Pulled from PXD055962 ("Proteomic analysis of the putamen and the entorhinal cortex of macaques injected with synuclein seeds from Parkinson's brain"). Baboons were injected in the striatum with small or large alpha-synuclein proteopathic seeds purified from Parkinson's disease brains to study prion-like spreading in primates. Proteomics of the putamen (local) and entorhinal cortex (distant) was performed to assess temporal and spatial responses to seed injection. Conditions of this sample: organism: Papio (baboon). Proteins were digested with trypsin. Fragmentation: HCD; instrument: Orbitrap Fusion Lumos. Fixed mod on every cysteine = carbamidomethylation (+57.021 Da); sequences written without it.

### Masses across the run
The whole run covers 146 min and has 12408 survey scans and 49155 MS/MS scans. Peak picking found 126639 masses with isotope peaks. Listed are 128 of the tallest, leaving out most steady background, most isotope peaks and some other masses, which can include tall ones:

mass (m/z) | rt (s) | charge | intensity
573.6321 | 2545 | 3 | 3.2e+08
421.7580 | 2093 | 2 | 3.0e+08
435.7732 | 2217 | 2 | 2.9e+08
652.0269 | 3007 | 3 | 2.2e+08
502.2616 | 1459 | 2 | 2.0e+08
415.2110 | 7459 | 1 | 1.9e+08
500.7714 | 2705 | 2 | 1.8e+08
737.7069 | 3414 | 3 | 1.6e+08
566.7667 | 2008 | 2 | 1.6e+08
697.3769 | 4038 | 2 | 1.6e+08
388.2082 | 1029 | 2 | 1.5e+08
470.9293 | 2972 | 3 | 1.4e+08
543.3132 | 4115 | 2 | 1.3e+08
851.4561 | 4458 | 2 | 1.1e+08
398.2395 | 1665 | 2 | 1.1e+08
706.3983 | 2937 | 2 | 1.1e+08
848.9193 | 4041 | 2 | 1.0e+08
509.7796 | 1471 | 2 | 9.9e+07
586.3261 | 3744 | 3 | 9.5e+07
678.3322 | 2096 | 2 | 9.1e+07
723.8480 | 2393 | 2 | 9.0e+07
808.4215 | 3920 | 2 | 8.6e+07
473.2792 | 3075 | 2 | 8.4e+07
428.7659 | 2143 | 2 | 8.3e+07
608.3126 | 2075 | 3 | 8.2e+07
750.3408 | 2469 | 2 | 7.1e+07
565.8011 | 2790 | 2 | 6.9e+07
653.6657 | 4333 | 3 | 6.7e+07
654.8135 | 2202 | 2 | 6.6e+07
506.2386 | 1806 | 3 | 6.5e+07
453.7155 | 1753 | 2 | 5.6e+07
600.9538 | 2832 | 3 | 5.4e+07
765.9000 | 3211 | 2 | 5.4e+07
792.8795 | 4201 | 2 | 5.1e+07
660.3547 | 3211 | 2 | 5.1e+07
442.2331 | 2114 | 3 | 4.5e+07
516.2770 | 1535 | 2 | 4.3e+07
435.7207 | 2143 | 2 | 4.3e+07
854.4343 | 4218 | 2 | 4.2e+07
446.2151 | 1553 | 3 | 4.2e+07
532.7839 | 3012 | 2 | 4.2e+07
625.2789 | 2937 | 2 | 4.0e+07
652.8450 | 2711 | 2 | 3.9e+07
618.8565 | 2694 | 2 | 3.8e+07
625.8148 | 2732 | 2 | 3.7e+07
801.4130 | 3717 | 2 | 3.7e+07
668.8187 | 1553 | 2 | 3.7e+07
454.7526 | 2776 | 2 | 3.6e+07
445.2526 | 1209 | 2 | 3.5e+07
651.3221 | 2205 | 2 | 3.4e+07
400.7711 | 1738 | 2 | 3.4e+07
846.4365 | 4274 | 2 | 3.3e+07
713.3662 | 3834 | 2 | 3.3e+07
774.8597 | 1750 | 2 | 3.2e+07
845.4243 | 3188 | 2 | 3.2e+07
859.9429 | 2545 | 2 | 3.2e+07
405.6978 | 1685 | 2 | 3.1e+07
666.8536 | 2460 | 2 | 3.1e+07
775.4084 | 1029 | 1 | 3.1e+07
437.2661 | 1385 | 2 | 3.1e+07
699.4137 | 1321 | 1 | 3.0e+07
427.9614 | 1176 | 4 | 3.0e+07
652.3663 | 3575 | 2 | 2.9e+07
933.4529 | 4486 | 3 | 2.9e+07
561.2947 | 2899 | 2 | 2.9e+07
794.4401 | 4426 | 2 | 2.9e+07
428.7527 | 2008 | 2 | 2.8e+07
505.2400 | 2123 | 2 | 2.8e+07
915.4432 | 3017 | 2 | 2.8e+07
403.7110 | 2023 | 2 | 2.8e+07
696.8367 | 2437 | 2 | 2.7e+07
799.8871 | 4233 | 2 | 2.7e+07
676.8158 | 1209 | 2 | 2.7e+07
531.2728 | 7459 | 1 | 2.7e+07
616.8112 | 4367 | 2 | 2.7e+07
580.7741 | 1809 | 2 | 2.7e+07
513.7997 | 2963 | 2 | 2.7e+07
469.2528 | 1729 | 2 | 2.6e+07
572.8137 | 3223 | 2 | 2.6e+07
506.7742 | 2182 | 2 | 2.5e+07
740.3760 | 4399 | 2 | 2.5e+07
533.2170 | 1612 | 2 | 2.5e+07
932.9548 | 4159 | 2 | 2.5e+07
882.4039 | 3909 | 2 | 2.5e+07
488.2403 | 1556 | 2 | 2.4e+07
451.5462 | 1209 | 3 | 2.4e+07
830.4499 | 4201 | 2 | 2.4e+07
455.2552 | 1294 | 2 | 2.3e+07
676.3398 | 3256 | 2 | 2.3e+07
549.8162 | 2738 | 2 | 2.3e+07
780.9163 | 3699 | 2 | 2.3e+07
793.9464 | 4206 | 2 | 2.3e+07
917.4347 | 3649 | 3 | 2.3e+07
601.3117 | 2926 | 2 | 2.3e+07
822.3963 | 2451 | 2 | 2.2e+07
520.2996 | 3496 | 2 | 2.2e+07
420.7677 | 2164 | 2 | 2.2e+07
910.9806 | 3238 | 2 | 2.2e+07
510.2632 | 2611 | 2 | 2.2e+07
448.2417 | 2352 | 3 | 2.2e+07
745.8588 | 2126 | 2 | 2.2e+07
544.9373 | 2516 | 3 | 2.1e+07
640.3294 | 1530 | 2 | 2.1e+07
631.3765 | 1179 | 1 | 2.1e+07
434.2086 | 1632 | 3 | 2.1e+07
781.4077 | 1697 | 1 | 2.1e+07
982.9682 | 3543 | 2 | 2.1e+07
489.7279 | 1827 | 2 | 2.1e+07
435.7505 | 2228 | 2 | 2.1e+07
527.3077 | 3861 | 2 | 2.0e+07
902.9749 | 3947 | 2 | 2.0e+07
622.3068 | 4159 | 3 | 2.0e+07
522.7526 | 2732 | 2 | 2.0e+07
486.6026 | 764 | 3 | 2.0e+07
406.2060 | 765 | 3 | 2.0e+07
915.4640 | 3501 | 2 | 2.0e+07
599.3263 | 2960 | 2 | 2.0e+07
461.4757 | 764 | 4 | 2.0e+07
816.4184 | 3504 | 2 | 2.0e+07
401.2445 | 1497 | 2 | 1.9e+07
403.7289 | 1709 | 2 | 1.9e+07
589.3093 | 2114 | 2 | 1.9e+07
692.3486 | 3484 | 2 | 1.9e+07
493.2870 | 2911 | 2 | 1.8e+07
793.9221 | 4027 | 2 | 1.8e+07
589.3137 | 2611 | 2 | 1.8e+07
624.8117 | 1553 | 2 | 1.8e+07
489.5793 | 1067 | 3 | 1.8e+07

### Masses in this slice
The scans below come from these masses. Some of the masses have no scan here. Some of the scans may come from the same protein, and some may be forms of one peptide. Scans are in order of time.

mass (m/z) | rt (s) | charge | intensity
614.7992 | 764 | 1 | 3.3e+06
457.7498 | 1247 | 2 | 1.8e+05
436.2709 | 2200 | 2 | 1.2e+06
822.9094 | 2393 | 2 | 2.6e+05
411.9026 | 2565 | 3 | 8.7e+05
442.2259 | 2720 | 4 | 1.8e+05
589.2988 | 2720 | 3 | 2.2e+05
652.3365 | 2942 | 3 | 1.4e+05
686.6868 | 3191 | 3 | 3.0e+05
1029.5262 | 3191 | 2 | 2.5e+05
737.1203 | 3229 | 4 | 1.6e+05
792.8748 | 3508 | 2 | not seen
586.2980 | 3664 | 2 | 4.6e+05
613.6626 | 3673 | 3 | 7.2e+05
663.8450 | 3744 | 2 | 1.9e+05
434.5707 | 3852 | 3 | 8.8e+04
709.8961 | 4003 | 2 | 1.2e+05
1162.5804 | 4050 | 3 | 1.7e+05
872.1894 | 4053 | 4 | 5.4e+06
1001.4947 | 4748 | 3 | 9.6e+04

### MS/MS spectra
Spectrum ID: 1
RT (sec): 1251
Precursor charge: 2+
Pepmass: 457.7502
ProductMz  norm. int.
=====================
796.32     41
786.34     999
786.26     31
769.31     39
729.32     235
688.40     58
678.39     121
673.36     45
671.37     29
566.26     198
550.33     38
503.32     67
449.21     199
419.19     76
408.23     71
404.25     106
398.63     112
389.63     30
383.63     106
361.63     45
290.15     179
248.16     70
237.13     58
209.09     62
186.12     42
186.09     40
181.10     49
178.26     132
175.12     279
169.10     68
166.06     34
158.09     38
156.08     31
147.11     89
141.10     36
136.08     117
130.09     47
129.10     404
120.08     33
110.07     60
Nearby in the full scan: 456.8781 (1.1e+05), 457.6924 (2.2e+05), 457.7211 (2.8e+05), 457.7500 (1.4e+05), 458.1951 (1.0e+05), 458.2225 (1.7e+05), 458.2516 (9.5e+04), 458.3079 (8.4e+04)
Ion assignments: {"147.11": "y1 +K", "248.16": "y2 +T", "404.25": "y4 +GV", "503.32": "y5 +V", "688.40": "y7 +AN", "129.10": "y1-H2O", "130.09": "y1-NH3", "671.37": "y7-NH3", "209.09": "b2-H2O"}
Likeliest peptide: EPANVGVTK
How sure: very likely, 90%
Runners-up: none in contention
From: Tubulin polymerization-promoting protein family member 3 (TPPP3, A0A096NE34, Papio anubis)
Probable co-eluting peptide: KGYFEDR/2 at m/z 457.72, with y1 175.12, b2 186.12, y2 290.15, y3 419.19, y4 566.26, y5 729.32, y6 786.34

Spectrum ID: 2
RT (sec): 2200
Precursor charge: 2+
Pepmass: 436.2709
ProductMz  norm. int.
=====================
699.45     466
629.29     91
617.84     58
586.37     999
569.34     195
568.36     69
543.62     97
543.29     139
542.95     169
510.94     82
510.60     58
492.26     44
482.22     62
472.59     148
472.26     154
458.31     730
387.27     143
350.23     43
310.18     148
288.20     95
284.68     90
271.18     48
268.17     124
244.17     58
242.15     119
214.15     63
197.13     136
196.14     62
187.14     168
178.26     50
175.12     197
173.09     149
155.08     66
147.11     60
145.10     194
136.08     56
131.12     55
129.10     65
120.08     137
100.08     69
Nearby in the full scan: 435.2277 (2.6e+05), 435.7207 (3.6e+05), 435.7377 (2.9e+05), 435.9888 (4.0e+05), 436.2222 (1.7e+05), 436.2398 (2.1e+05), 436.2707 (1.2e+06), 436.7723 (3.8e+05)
Ion assignments: {"175.12": "y1 +R", "288.20": "y2 +L", "387.27": "y3 +V", "458.31": "y4 +A", "586.37": "y5 +Q", "699.45": "y6 +I", "350.23": "y6^2", "173.09": "b2 +AT", "271.18": "y2-NH3", "569.34": "y5-NH3", "155.08": "b2-H2O", "268.17": "b3-H2O", "145.10": "a2", "214.15": "int IQ-CO", "242.15": "int IQ"}
Likeliest peptide: ATIQAVLR
How sure: near certain, 99%
Runners-up: none in contention
From: AP-2 complex subunit alpha (AP2A1, A0A2I3LTA7, Papio anubis)

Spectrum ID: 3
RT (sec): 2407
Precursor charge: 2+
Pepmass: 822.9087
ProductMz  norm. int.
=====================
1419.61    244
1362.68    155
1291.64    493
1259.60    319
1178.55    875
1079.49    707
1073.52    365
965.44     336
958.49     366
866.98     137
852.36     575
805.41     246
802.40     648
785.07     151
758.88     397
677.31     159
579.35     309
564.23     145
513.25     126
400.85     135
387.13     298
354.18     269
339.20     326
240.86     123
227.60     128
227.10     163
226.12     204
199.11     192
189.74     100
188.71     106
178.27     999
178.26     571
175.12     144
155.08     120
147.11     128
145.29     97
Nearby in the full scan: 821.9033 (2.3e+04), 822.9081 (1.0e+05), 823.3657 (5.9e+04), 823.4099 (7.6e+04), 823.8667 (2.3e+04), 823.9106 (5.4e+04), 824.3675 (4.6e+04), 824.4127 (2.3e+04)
Ion assignments: {"175.12": "y1 +R", "852.36": "y7", "965.44": "y8 +I", "1079.49": "y9 +N", "1178.55": "y10 +V", "1291.64": "y11 +I", "1362.68": "y12 +A", "758.88": "y14^2 +PG", "226.12": "b3 +GAP", "354.18": "b5 +GA", "339.20": "int PGAI"}
Likeliest peptide: GAPGAIVNISSQCSQR
How sure: near certain, 99%
Runners-up: none in contention
From: L-xylulose reductase (DCXR, A0A2I3LYW9, Papio anubis)

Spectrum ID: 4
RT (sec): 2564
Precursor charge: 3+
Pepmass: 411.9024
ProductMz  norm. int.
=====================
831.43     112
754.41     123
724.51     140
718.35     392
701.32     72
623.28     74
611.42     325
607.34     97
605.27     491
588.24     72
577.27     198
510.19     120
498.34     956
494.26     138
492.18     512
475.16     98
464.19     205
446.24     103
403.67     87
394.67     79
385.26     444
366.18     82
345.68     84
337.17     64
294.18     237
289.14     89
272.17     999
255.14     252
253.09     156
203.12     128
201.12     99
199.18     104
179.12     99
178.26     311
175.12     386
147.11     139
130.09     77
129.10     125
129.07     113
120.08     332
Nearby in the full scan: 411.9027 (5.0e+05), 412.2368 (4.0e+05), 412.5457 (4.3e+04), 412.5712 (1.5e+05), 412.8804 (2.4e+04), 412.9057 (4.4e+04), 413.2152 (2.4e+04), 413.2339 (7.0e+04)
Ion assignments: {"175.12": "y1 +R", "272.17": "y2 +P", "385.26": "y3 +I", "498.34": "y4 +I", "611.42": "y5 +I", "724.51": "y6 +I", "510.19": "b4", "623.28": "b5 +I", "255.14": "y2-NH3", "492.18": "b4-H2O", "605.27": "b5-H2O", "718.35": "b6-H2O", "831.43": "b7-H2O", "253.09": "int DH", "366.18": "int DHI"}
Likeliest peptide: EQDHIIIIPR
How sure: near certain, 99%
Runners-up: none in contention
From: Adducin 3 (ADD3, A0A8I5NGE0, Papio anubis)

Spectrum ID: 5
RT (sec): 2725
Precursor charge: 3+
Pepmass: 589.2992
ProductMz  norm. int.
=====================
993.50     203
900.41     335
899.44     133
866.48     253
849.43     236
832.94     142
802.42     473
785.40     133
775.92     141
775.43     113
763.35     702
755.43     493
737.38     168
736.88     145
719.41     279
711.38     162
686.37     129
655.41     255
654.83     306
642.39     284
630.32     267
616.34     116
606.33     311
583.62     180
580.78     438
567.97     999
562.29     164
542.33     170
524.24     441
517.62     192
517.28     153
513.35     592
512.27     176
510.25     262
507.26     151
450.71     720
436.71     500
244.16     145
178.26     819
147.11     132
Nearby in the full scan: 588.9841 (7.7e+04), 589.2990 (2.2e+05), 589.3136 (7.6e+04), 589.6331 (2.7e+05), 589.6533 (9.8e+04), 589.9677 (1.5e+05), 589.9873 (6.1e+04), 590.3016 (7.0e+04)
Ion assignments: {"147.11": "y1 +K", "507.26": "y4 +VNM[Oxidation]", "606.33": "y5 +V", "719.41": "y6 +L", "866.48": "y7 +F", "763.35": "b5", "900.41": "b6 +H", "450.71": "b6^2", "524.24": "b7^2 +F", "580.78": "b8^2 +L", "630.32": "b9^2 +V", "736.88": "b11^2 +VN", "542.33": "y5-CH4SO", "655.41": "y6-CH4SO", "567.97": "precursor-CH4SO^3", "583.62": "precursor-NH3^3", "737.38": "b11^2 M+1"}
Likeliest peptide: YREWQHFLVVNM[Oxidation]K
How sure: near certain, 99%
Runners-up: none in contention
From: Phosphatidylethanolamine-binding protein 1 (PEBP1, A0A2I3LVY0, Papio anubis)
Probable co-eluting peptide: VDKITEYLCEPLRK/3 at m/z 588.65, with y4 513.35, y5 642.39, b6 686.37, y6 802.42, b7 849.43

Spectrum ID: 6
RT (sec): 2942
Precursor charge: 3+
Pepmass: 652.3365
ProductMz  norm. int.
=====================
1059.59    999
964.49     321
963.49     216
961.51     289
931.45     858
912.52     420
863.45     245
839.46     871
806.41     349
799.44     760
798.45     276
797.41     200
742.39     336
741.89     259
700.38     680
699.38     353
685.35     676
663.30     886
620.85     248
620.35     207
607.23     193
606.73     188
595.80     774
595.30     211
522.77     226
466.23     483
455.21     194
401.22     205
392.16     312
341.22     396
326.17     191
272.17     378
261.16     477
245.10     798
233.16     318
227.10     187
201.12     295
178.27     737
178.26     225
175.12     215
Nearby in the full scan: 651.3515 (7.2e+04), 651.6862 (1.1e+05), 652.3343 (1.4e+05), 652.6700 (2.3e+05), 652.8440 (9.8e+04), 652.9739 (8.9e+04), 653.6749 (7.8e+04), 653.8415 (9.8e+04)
Ion assignments: {"175.12": "y1 +R", "401.22": "y3 +PE", "839.46": "y7", "685.35": "y12^2", "741.89": "y13^2 +L", "806.41": "y14^2 +E", "797.41": "y14-H2O^2", "326.17": "b3-H2O", "455.21": "b4-H2O", "742.39": "y13^2 M+1"}
Likeliest peptide: ETIELTEDGKPLEVPER
How sure: very likely, 90%
Runners-up: none in contention
From: Solute carrier family 17 member 6 (SLC17A6, A0A096MX10, Papio anubis)
Probable co-eluting peptide: PM[Oxidation]FIVNTNVPR/2 at m/z 652.34, with b2 245.10, y2 272.17, b3 392.16, y6 700.38, y7 799.44, y8 912.52, y9 1059.59

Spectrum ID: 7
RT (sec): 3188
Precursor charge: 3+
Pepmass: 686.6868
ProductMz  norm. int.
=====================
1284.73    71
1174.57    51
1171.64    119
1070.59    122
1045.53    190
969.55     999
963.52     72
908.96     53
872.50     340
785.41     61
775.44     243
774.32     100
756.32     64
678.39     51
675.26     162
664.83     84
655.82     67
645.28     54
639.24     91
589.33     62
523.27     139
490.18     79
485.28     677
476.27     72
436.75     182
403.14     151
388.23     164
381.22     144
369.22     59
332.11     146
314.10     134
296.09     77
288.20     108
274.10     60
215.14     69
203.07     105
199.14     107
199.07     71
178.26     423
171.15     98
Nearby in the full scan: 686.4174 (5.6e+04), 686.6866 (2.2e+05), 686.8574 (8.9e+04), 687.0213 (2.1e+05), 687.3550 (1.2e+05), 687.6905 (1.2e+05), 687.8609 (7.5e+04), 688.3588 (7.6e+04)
Ion assignments: {"381.22": "y3 +PHK", "678.39": "y6 +PSI", "775.44": "y7 +P", "388.23": "y7^2", "872.50": "y8 +P", "436.75": "y8^2", "969.55": "y9 +P", "485.28": "y9^2", "1070.59": "y10 +T", "1171.64": "y11 +T", "1284.73": "y12 +I", "332.11": "b3 +[Acetyl]-SSD", "403.14": "b4 +A", "490.18": "b5 +S", "675.26": "b7 +QG", "774.32": "b8 +V", "476.27": "y9-H2O^2", "199.07": "b2-H2O", "314.10": "b3-H2O", "756.32": "b8-H2O", "203.07": "int SD", "215.14": "int IT", "274.10": "int SDA", "589.33": "int PPPPSI"}
Likeliest peptide: [Acetyl]-SSDASQGVITTPPPPSIPHK
How sure: near certain, 99%
Runners-up: none in contention
From: Adducin 3 (ADD3, A0A8I5NGE0, Papio anubis)

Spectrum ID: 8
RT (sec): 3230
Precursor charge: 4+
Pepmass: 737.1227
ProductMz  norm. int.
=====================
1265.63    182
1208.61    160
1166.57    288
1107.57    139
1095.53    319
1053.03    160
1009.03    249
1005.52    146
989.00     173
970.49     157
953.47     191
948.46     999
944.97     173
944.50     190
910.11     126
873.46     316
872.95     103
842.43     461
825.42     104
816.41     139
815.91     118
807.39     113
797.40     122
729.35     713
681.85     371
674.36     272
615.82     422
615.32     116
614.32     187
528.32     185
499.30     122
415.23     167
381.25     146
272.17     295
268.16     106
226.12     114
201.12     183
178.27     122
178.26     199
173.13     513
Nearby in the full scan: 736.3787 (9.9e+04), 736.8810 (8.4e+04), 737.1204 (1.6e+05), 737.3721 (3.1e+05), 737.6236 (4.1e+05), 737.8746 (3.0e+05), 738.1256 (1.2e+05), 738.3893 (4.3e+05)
Ion assignments: {"674.36": "y6", "873.46": "y9 +GAA", "944.50": "y10 +A", "1107.57": "y11 +Y", "1208.61": "y12 +T", "1009.03": "y19^2", "953.47": "y26^3", "201.12": "b2 +SL", "173.13": "a2"}
Likeliest peptide: SLQEVDEQPQHPLHVTYAGAALDELGK
How sure: very likely, 90%
Runners-up: none in contention
From: Phosphatidylethanolamine-binding protein 1 (PEBP1, A0A2I3LVY0, Papio anubis)

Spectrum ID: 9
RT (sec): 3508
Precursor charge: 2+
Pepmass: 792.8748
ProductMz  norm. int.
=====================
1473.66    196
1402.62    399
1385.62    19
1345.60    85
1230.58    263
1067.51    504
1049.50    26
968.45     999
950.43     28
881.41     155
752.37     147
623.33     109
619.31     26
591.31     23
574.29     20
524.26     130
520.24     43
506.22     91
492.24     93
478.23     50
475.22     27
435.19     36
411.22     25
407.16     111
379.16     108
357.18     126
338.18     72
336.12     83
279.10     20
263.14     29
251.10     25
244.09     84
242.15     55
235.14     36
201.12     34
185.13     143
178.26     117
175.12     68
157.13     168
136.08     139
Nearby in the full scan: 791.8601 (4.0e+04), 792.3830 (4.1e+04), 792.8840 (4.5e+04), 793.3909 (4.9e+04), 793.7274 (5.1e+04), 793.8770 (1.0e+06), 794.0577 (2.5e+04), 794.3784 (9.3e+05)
Ion assignments: {"175.12": "y1 +R", "338.18": "y2 +Y", "524.26": "y3 +W", "407.16": "b4", "520.24": "b5 +I", "379.16": "a4", "492.24": "a5", "136.08": "imm(Y)"}
Likeliest peptide: FDGSIDLQANWYR
How sure: likely, 80%
Runners-up: another sequence or form (long shot, 20%)
From: Reelin (RELN, A0A2I3LGE4, Papio anubis), if the peptide is right

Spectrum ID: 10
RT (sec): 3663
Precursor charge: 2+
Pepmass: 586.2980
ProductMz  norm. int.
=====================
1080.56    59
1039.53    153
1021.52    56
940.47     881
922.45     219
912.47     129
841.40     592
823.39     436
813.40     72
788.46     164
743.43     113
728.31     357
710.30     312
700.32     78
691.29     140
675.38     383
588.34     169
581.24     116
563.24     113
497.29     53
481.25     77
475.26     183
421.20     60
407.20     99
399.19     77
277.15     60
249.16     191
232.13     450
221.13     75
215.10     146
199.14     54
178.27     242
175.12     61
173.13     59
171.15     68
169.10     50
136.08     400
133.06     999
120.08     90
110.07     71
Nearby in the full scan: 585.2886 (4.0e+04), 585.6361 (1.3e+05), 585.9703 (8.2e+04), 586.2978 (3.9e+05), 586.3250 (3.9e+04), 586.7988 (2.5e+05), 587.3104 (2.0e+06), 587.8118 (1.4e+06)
Ion assignments: {"133.06": "y1 +N", "232.13": "y2 +V", "581.24": "b4", "728.31": "b5 +F", "841.40": "b6 +L", "421.20": "b6^2", "940.47": "b7 +V", "1039.53": "b8 +V", "215.10": "y2-NH3", "563.24": "b4-H2O", "710.30": "b5-H2O", "823.39": "b6-H2O", "922.45": "b7-H2O", "1021.52": "b8-H2O", "700.32": "a5", "813.40": "a6", "912.47": "a7", "171.15": "int VV-CO", "199.14": "int VV", "497.29": "int HFLV", "110.07": "imm(H)", "120.08": "imm(F)"}
Likeliest peptide: EWQHFLVVN
How sure: near certain, 99%
Runners-up: none in contention
From: Phosphatidylethanolamine-binding protein 1 (PEBP1, A0A2I3LVY0, Papio anubis)

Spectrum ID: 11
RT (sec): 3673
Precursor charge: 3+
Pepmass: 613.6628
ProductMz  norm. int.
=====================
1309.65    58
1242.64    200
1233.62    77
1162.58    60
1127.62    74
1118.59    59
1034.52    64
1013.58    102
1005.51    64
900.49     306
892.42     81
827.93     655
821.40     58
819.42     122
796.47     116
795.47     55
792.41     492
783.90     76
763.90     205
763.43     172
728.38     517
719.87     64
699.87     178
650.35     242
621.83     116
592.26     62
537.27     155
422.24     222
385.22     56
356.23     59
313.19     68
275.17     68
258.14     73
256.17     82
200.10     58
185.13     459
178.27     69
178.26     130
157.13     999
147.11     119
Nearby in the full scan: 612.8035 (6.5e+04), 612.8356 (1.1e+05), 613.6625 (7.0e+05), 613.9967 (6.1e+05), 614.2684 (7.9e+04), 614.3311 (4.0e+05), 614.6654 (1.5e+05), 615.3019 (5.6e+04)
Ion assignments: {"147.11": "y1 +K", "275.17": "y2 +Q", "422.24": "y3 +F", "537.27": "y4 +D", "650.35": "y5 +L", "763.43": "y6 +I", "900.49": "y7 +H", "1013.58": "y8 +L", "1127.62": "y9 +N", "1242.64": "y10 +D", "621.83": "y10^2", "699.87": "y12^2 +GV", "728.38": "y13^2 +G", "763.90": "y14^2 +A", "792.41": "y15^2 +G", "827.93": "y16^2 +A", "185.13": "b2 +AL", "256.17": "b3 +A", "313.19": "b4 +G", "258.14": "y2-NH3", "719.87": "y13-NH3^2", "783.90": "y15-NH3^2", "819.42": "y16-NH3^2", "157.13": "a2", "200.10": "int AGA"}
Likeliest peptide: ALAGAGGVDNLHILDFQK
How sure: near certain, 99%
Runners-up: none in contention
From: Adducin 3 (ADD3, A0A8I5NGE0, Papio anubis)

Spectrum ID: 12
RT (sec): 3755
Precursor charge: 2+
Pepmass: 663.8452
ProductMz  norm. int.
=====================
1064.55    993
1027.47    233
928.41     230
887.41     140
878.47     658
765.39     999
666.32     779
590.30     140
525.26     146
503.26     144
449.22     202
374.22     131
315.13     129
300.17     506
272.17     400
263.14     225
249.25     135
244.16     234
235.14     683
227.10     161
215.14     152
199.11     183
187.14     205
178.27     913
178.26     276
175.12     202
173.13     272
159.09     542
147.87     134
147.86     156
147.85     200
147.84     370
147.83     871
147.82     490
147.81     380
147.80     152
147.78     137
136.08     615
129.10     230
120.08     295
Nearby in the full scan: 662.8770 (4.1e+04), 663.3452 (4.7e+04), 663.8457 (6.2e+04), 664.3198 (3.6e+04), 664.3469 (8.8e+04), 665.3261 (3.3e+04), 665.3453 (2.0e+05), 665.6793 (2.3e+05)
Ion assignments: {"175.12": "y1 +R", "374.22": "y3 +QA", "503.26": "y4 +E", "666.32": "y5 +Y", "765.39": "y6 +V", "878.47": "y7 +L", "1064.55": "y8 +W", "263.14": "b2 +YV", "449.22": "b3 +W", "235.14": "a2", "272.17": "int WL-CO", "300.17": "int WL", "136.08": "imm(Y)", "159.09": "imm(W)"}
Likeliest peptide: YVWLVYEQAR
How sure: near certain, 99%
Runners-up: none in contention
From: Phosphatidylethanolamine-binding protein 1 (PEBP1, A0A2I3LVY0, Papio anubis)

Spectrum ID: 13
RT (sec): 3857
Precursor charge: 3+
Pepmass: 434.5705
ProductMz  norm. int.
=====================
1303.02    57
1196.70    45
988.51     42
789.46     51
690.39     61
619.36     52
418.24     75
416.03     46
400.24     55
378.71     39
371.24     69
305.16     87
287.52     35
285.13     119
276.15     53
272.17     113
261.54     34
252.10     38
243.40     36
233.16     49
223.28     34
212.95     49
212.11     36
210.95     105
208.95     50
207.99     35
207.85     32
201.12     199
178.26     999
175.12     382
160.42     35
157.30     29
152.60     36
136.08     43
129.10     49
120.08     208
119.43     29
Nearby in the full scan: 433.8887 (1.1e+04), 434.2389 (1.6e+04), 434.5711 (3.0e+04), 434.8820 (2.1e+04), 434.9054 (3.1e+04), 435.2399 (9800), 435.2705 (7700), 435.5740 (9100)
Ion assignments: {"175.12": "y1 +R", "272.17": "y2 +P", "371.24": "y3 +V", "619.36": "y5 +TF", "690.39": "y6 +A", "789.46": "y7 +V", "201.12": "a2", "120.08": "imm(F)"}
Likeliest peptide: DLFHVATFVPR
How sure: near certain, 99%
Runners-up: none in contention
From: Large ribosomal subunit protein mL38 (MRPL38, A0A096NSZ8, Papio anubis)

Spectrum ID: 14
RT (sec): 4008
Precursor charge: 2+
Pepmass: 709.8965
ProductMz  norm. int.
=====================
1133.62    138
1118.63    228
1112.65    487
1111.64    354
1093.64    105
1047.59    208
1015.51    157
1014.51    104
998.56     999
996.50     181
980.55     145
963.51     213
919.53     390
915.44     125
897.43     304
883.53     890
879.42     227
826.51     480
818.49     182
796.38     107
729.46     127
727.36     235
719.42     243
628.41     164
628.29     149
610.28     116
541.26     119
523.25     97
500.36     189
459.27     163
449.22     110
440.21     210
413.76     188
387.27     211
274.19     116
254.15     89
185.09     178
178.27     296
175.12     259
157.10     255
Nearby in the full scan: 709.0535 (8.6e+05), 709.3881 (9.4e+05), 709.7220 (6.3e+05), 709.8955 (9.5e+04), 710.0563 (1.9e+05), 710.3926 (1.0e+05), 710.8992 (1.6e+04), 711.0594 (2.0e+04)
Ion assignments: {"175.12": "y1 +R", "459.27": "y4 +GLN", "719.42": "y6 +FL", "818.49": "y7 +V", "919.53": "y8 +T", "1047.59": "y9 +Q", "1118.63": "y10 +A"}
Likeliest peptide: EGIAQTVFLGLNR selected as M+1
How sure: very likely, 90%
Runners-up: none in contention
From: Glutathione synthetase (GSS, A0A096NUR3, Papio anubis)
Probable co-eluting peptide: SPPTSASVSTVIDGPTQILVR/3 at m/z 709.05, with b2 185.09, y2 274.19, y3 387.27, y4 500.36, b6 541.26, b7 628.29, y5 628.41, b8 727.36, y6 729.46, y7 826.51, y8 883.53, b10 915.44, y9 998.56, b11 1014.51, y10 1111.64

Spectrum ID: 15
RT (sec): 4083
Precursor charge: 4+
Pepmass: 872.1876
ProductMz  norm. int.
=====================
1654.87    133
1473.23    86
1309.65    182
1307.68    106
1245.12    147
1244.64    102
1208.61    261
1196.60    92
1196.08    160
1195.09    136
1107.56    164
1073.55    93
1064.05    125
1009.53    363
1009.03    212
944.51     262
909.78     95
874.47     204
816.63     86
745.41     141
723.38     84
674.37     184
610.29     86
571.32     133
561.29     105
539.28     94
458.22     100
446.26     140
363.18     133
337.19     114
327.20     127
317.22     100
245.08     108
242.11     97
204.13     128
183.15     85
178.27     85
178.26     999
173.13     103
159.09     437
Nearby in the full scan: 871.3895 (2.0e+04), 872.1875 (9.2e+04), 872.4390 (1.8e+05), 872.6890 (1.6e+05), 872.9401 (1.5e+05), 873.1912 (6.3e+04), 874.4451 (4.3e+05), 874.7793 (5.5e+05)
Against scan 8, this peptide measures about 540.26 Da heavier. Recurring here: scan 8's y6, y10, y11, y12 and y19^2.
Ion assignments: {"204.13": "y2 +GK", "317.22": "y3 +L", "446.26": "y4 +E", "561.29": "y5 +D", "674.37": "y6 +L", "745.41": "y7 +A", "944.51": "y10 +AGA", "1107.56": "y11 +Y", "1208.61": "y12 +T", "1307.68": "y13 +V", "1654.87": "y16 +PLH", "1009.03": "y19^2 +PQH", "1195.09": "y22^2 +DEQ", "1244.64": "y23^2 +V", "1473.23": "y27^2", "1064.05": "y20-H2O^2", "610.29": "b6-H2O", "723.38": "b7-H2O", "242.11": "int SGP", "245.08": "int DE", "363.18": "int PQH", "458.22": "int SLQE", "159.09": "imm(W)", "1009.53": "y19^2 M+1"}
Likeliest peptide: WSGPLSLQEVDEQPQHPLHVTYAGAALDELGK
How sure: very likely, 90%
Runners-up: none in contention
From: Phosphatidylethanolamine-binding protein 1 (PEBP1, A0A2I3LVY0, Papio anubis)

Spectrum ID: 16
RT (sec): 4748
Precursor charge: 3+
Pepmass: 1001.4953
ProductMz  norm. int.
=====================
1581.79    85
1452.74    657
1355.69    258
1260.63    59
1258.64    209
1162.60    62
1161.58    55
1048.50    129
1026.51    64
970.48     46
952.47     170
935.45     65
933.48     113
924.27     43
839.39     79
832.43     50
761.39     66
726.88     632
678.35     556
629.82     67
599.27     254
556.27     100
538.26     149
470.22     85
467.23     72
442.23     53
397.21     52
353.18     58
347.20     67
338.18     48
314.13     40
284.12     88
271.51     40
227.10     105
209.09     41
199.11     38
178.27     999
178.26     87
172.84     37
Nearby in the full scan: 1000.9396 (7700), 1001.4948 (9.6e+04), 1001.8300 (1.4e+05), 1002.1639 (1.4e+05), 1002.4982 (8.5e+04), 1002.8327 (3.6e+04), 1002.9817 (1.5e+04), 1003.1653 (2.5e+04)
Ion assignments: {"347.20": "y3 +ATR", "761.39": "y6 +WVE", "832.43": "y7 +A", "933.48": "y8 +T", "1048.50": "y9 +D", "1161.58": "y10 +L", "1258.64": "y11 +P", "629.82": "y11^2", "1355.69": "y12 +P", "678.35": "y12^2", "1452.74": "y13 +P", "726.88": "y13^2", "1581.79": "y14 +E", "556.27": "b5", "839.39": "b8 +PDA", "952.47": "b9 +I", "353.18": "b3-H2O", "467.23": "b4-H2O", "538.26": "b5-H2O", "935.45": "b9-NH3", "199.11": "int PE-CO", "209.09": "int PE-H2O", "227.10": "int PE", "284.12": "int APD", "314.13": "int PES", "397.21": "int PDAI", "470.22": "int PESGV", "599.27": "int PESGVE"}
Likeliest peptide: ELQNAPDAIPESGVEPPPLDTAWVEATR
How sure: very likely, 90%
Runners-up: none in contention
From: COP9 signalosome complex subunit 1 (GPS1, A0A2I3M117, Papio anubis)

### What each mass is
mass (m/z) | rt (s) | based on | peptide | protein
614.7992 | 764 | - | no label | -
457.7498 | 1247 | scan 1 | EPANVGVTK | TPPP3
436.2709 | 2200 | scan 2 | ATIQAVLR | AP2A1
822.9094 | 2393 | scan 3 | GAPGAIVNISSQCSQR | DCXR
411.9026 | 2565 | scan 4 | EQDHIIIIPR | ADD3
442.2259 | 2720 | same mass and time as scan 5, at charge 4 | YREWQHFLVVNM[Oxidation]K | PEBP1
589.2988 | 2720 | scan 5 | YREWQHFLVVNM[Oxidation]K | PEBP1
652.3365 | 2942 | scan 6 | ETIELTEDGKPLEVPER | SLC17A6
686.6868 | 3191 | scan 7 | [Acetyl]-SSDASQGVITTPPPPSIPHK | ADD3
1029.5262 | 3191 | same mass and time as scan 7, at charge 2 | [Acetyl]-SSDASQGVITTPPPPSIPHK | ADD3
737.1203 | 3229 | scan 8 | SLQEVDEQPQHPLHVTYAGAALDELGK | PEBP1
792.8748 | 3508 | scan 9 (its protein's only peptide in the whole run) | FDGSIDLQANWYR (uncertain) | RELN, if the peptide is right (rests on one peptide)
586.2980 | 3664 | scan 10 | EWQHFLVVN | PEBP1
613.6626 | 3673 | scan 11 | ALAGAGGVDNLHILDFQK | ADD3
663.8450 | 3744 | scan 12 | YVWLVYEQAR | PEBP1
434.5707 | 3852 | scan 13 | DLFHVATFVPR | MRPL38
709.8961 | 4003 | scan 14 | EGIAQTVFLGLNR selected as M+1 | GSS
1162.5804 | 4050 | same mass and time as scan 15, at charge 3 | WSGPLSLQEVDEQPQHPLHVTYAGAALDELGK | PEBP1
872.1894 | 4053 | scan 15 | WSGPLSLQEVDEQPQHPLHVTYAGAALDELGK | PEBP1
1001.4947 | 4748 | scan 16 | ELQNAPDAIPESGVEPPPLDTAWVEATR | GPS1

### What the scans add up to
- Scans 4, 7 and 11: 3 peptides of Adducin 3 (ADD3, A0A8I5NGE0, Papio anubis). These scans cover residues 2-21, 168-177 and 323-340 of its 674 residues.
- Scans 5, 8, 10, 12 and 15: 5 peptides of Phosphatidylethanolamine-binding protein 1 (PEBP1, A0A2I3LVY0, Papio anubis). These scans cover residues 8-39, 81-93 and 120-129 of its 187 residues.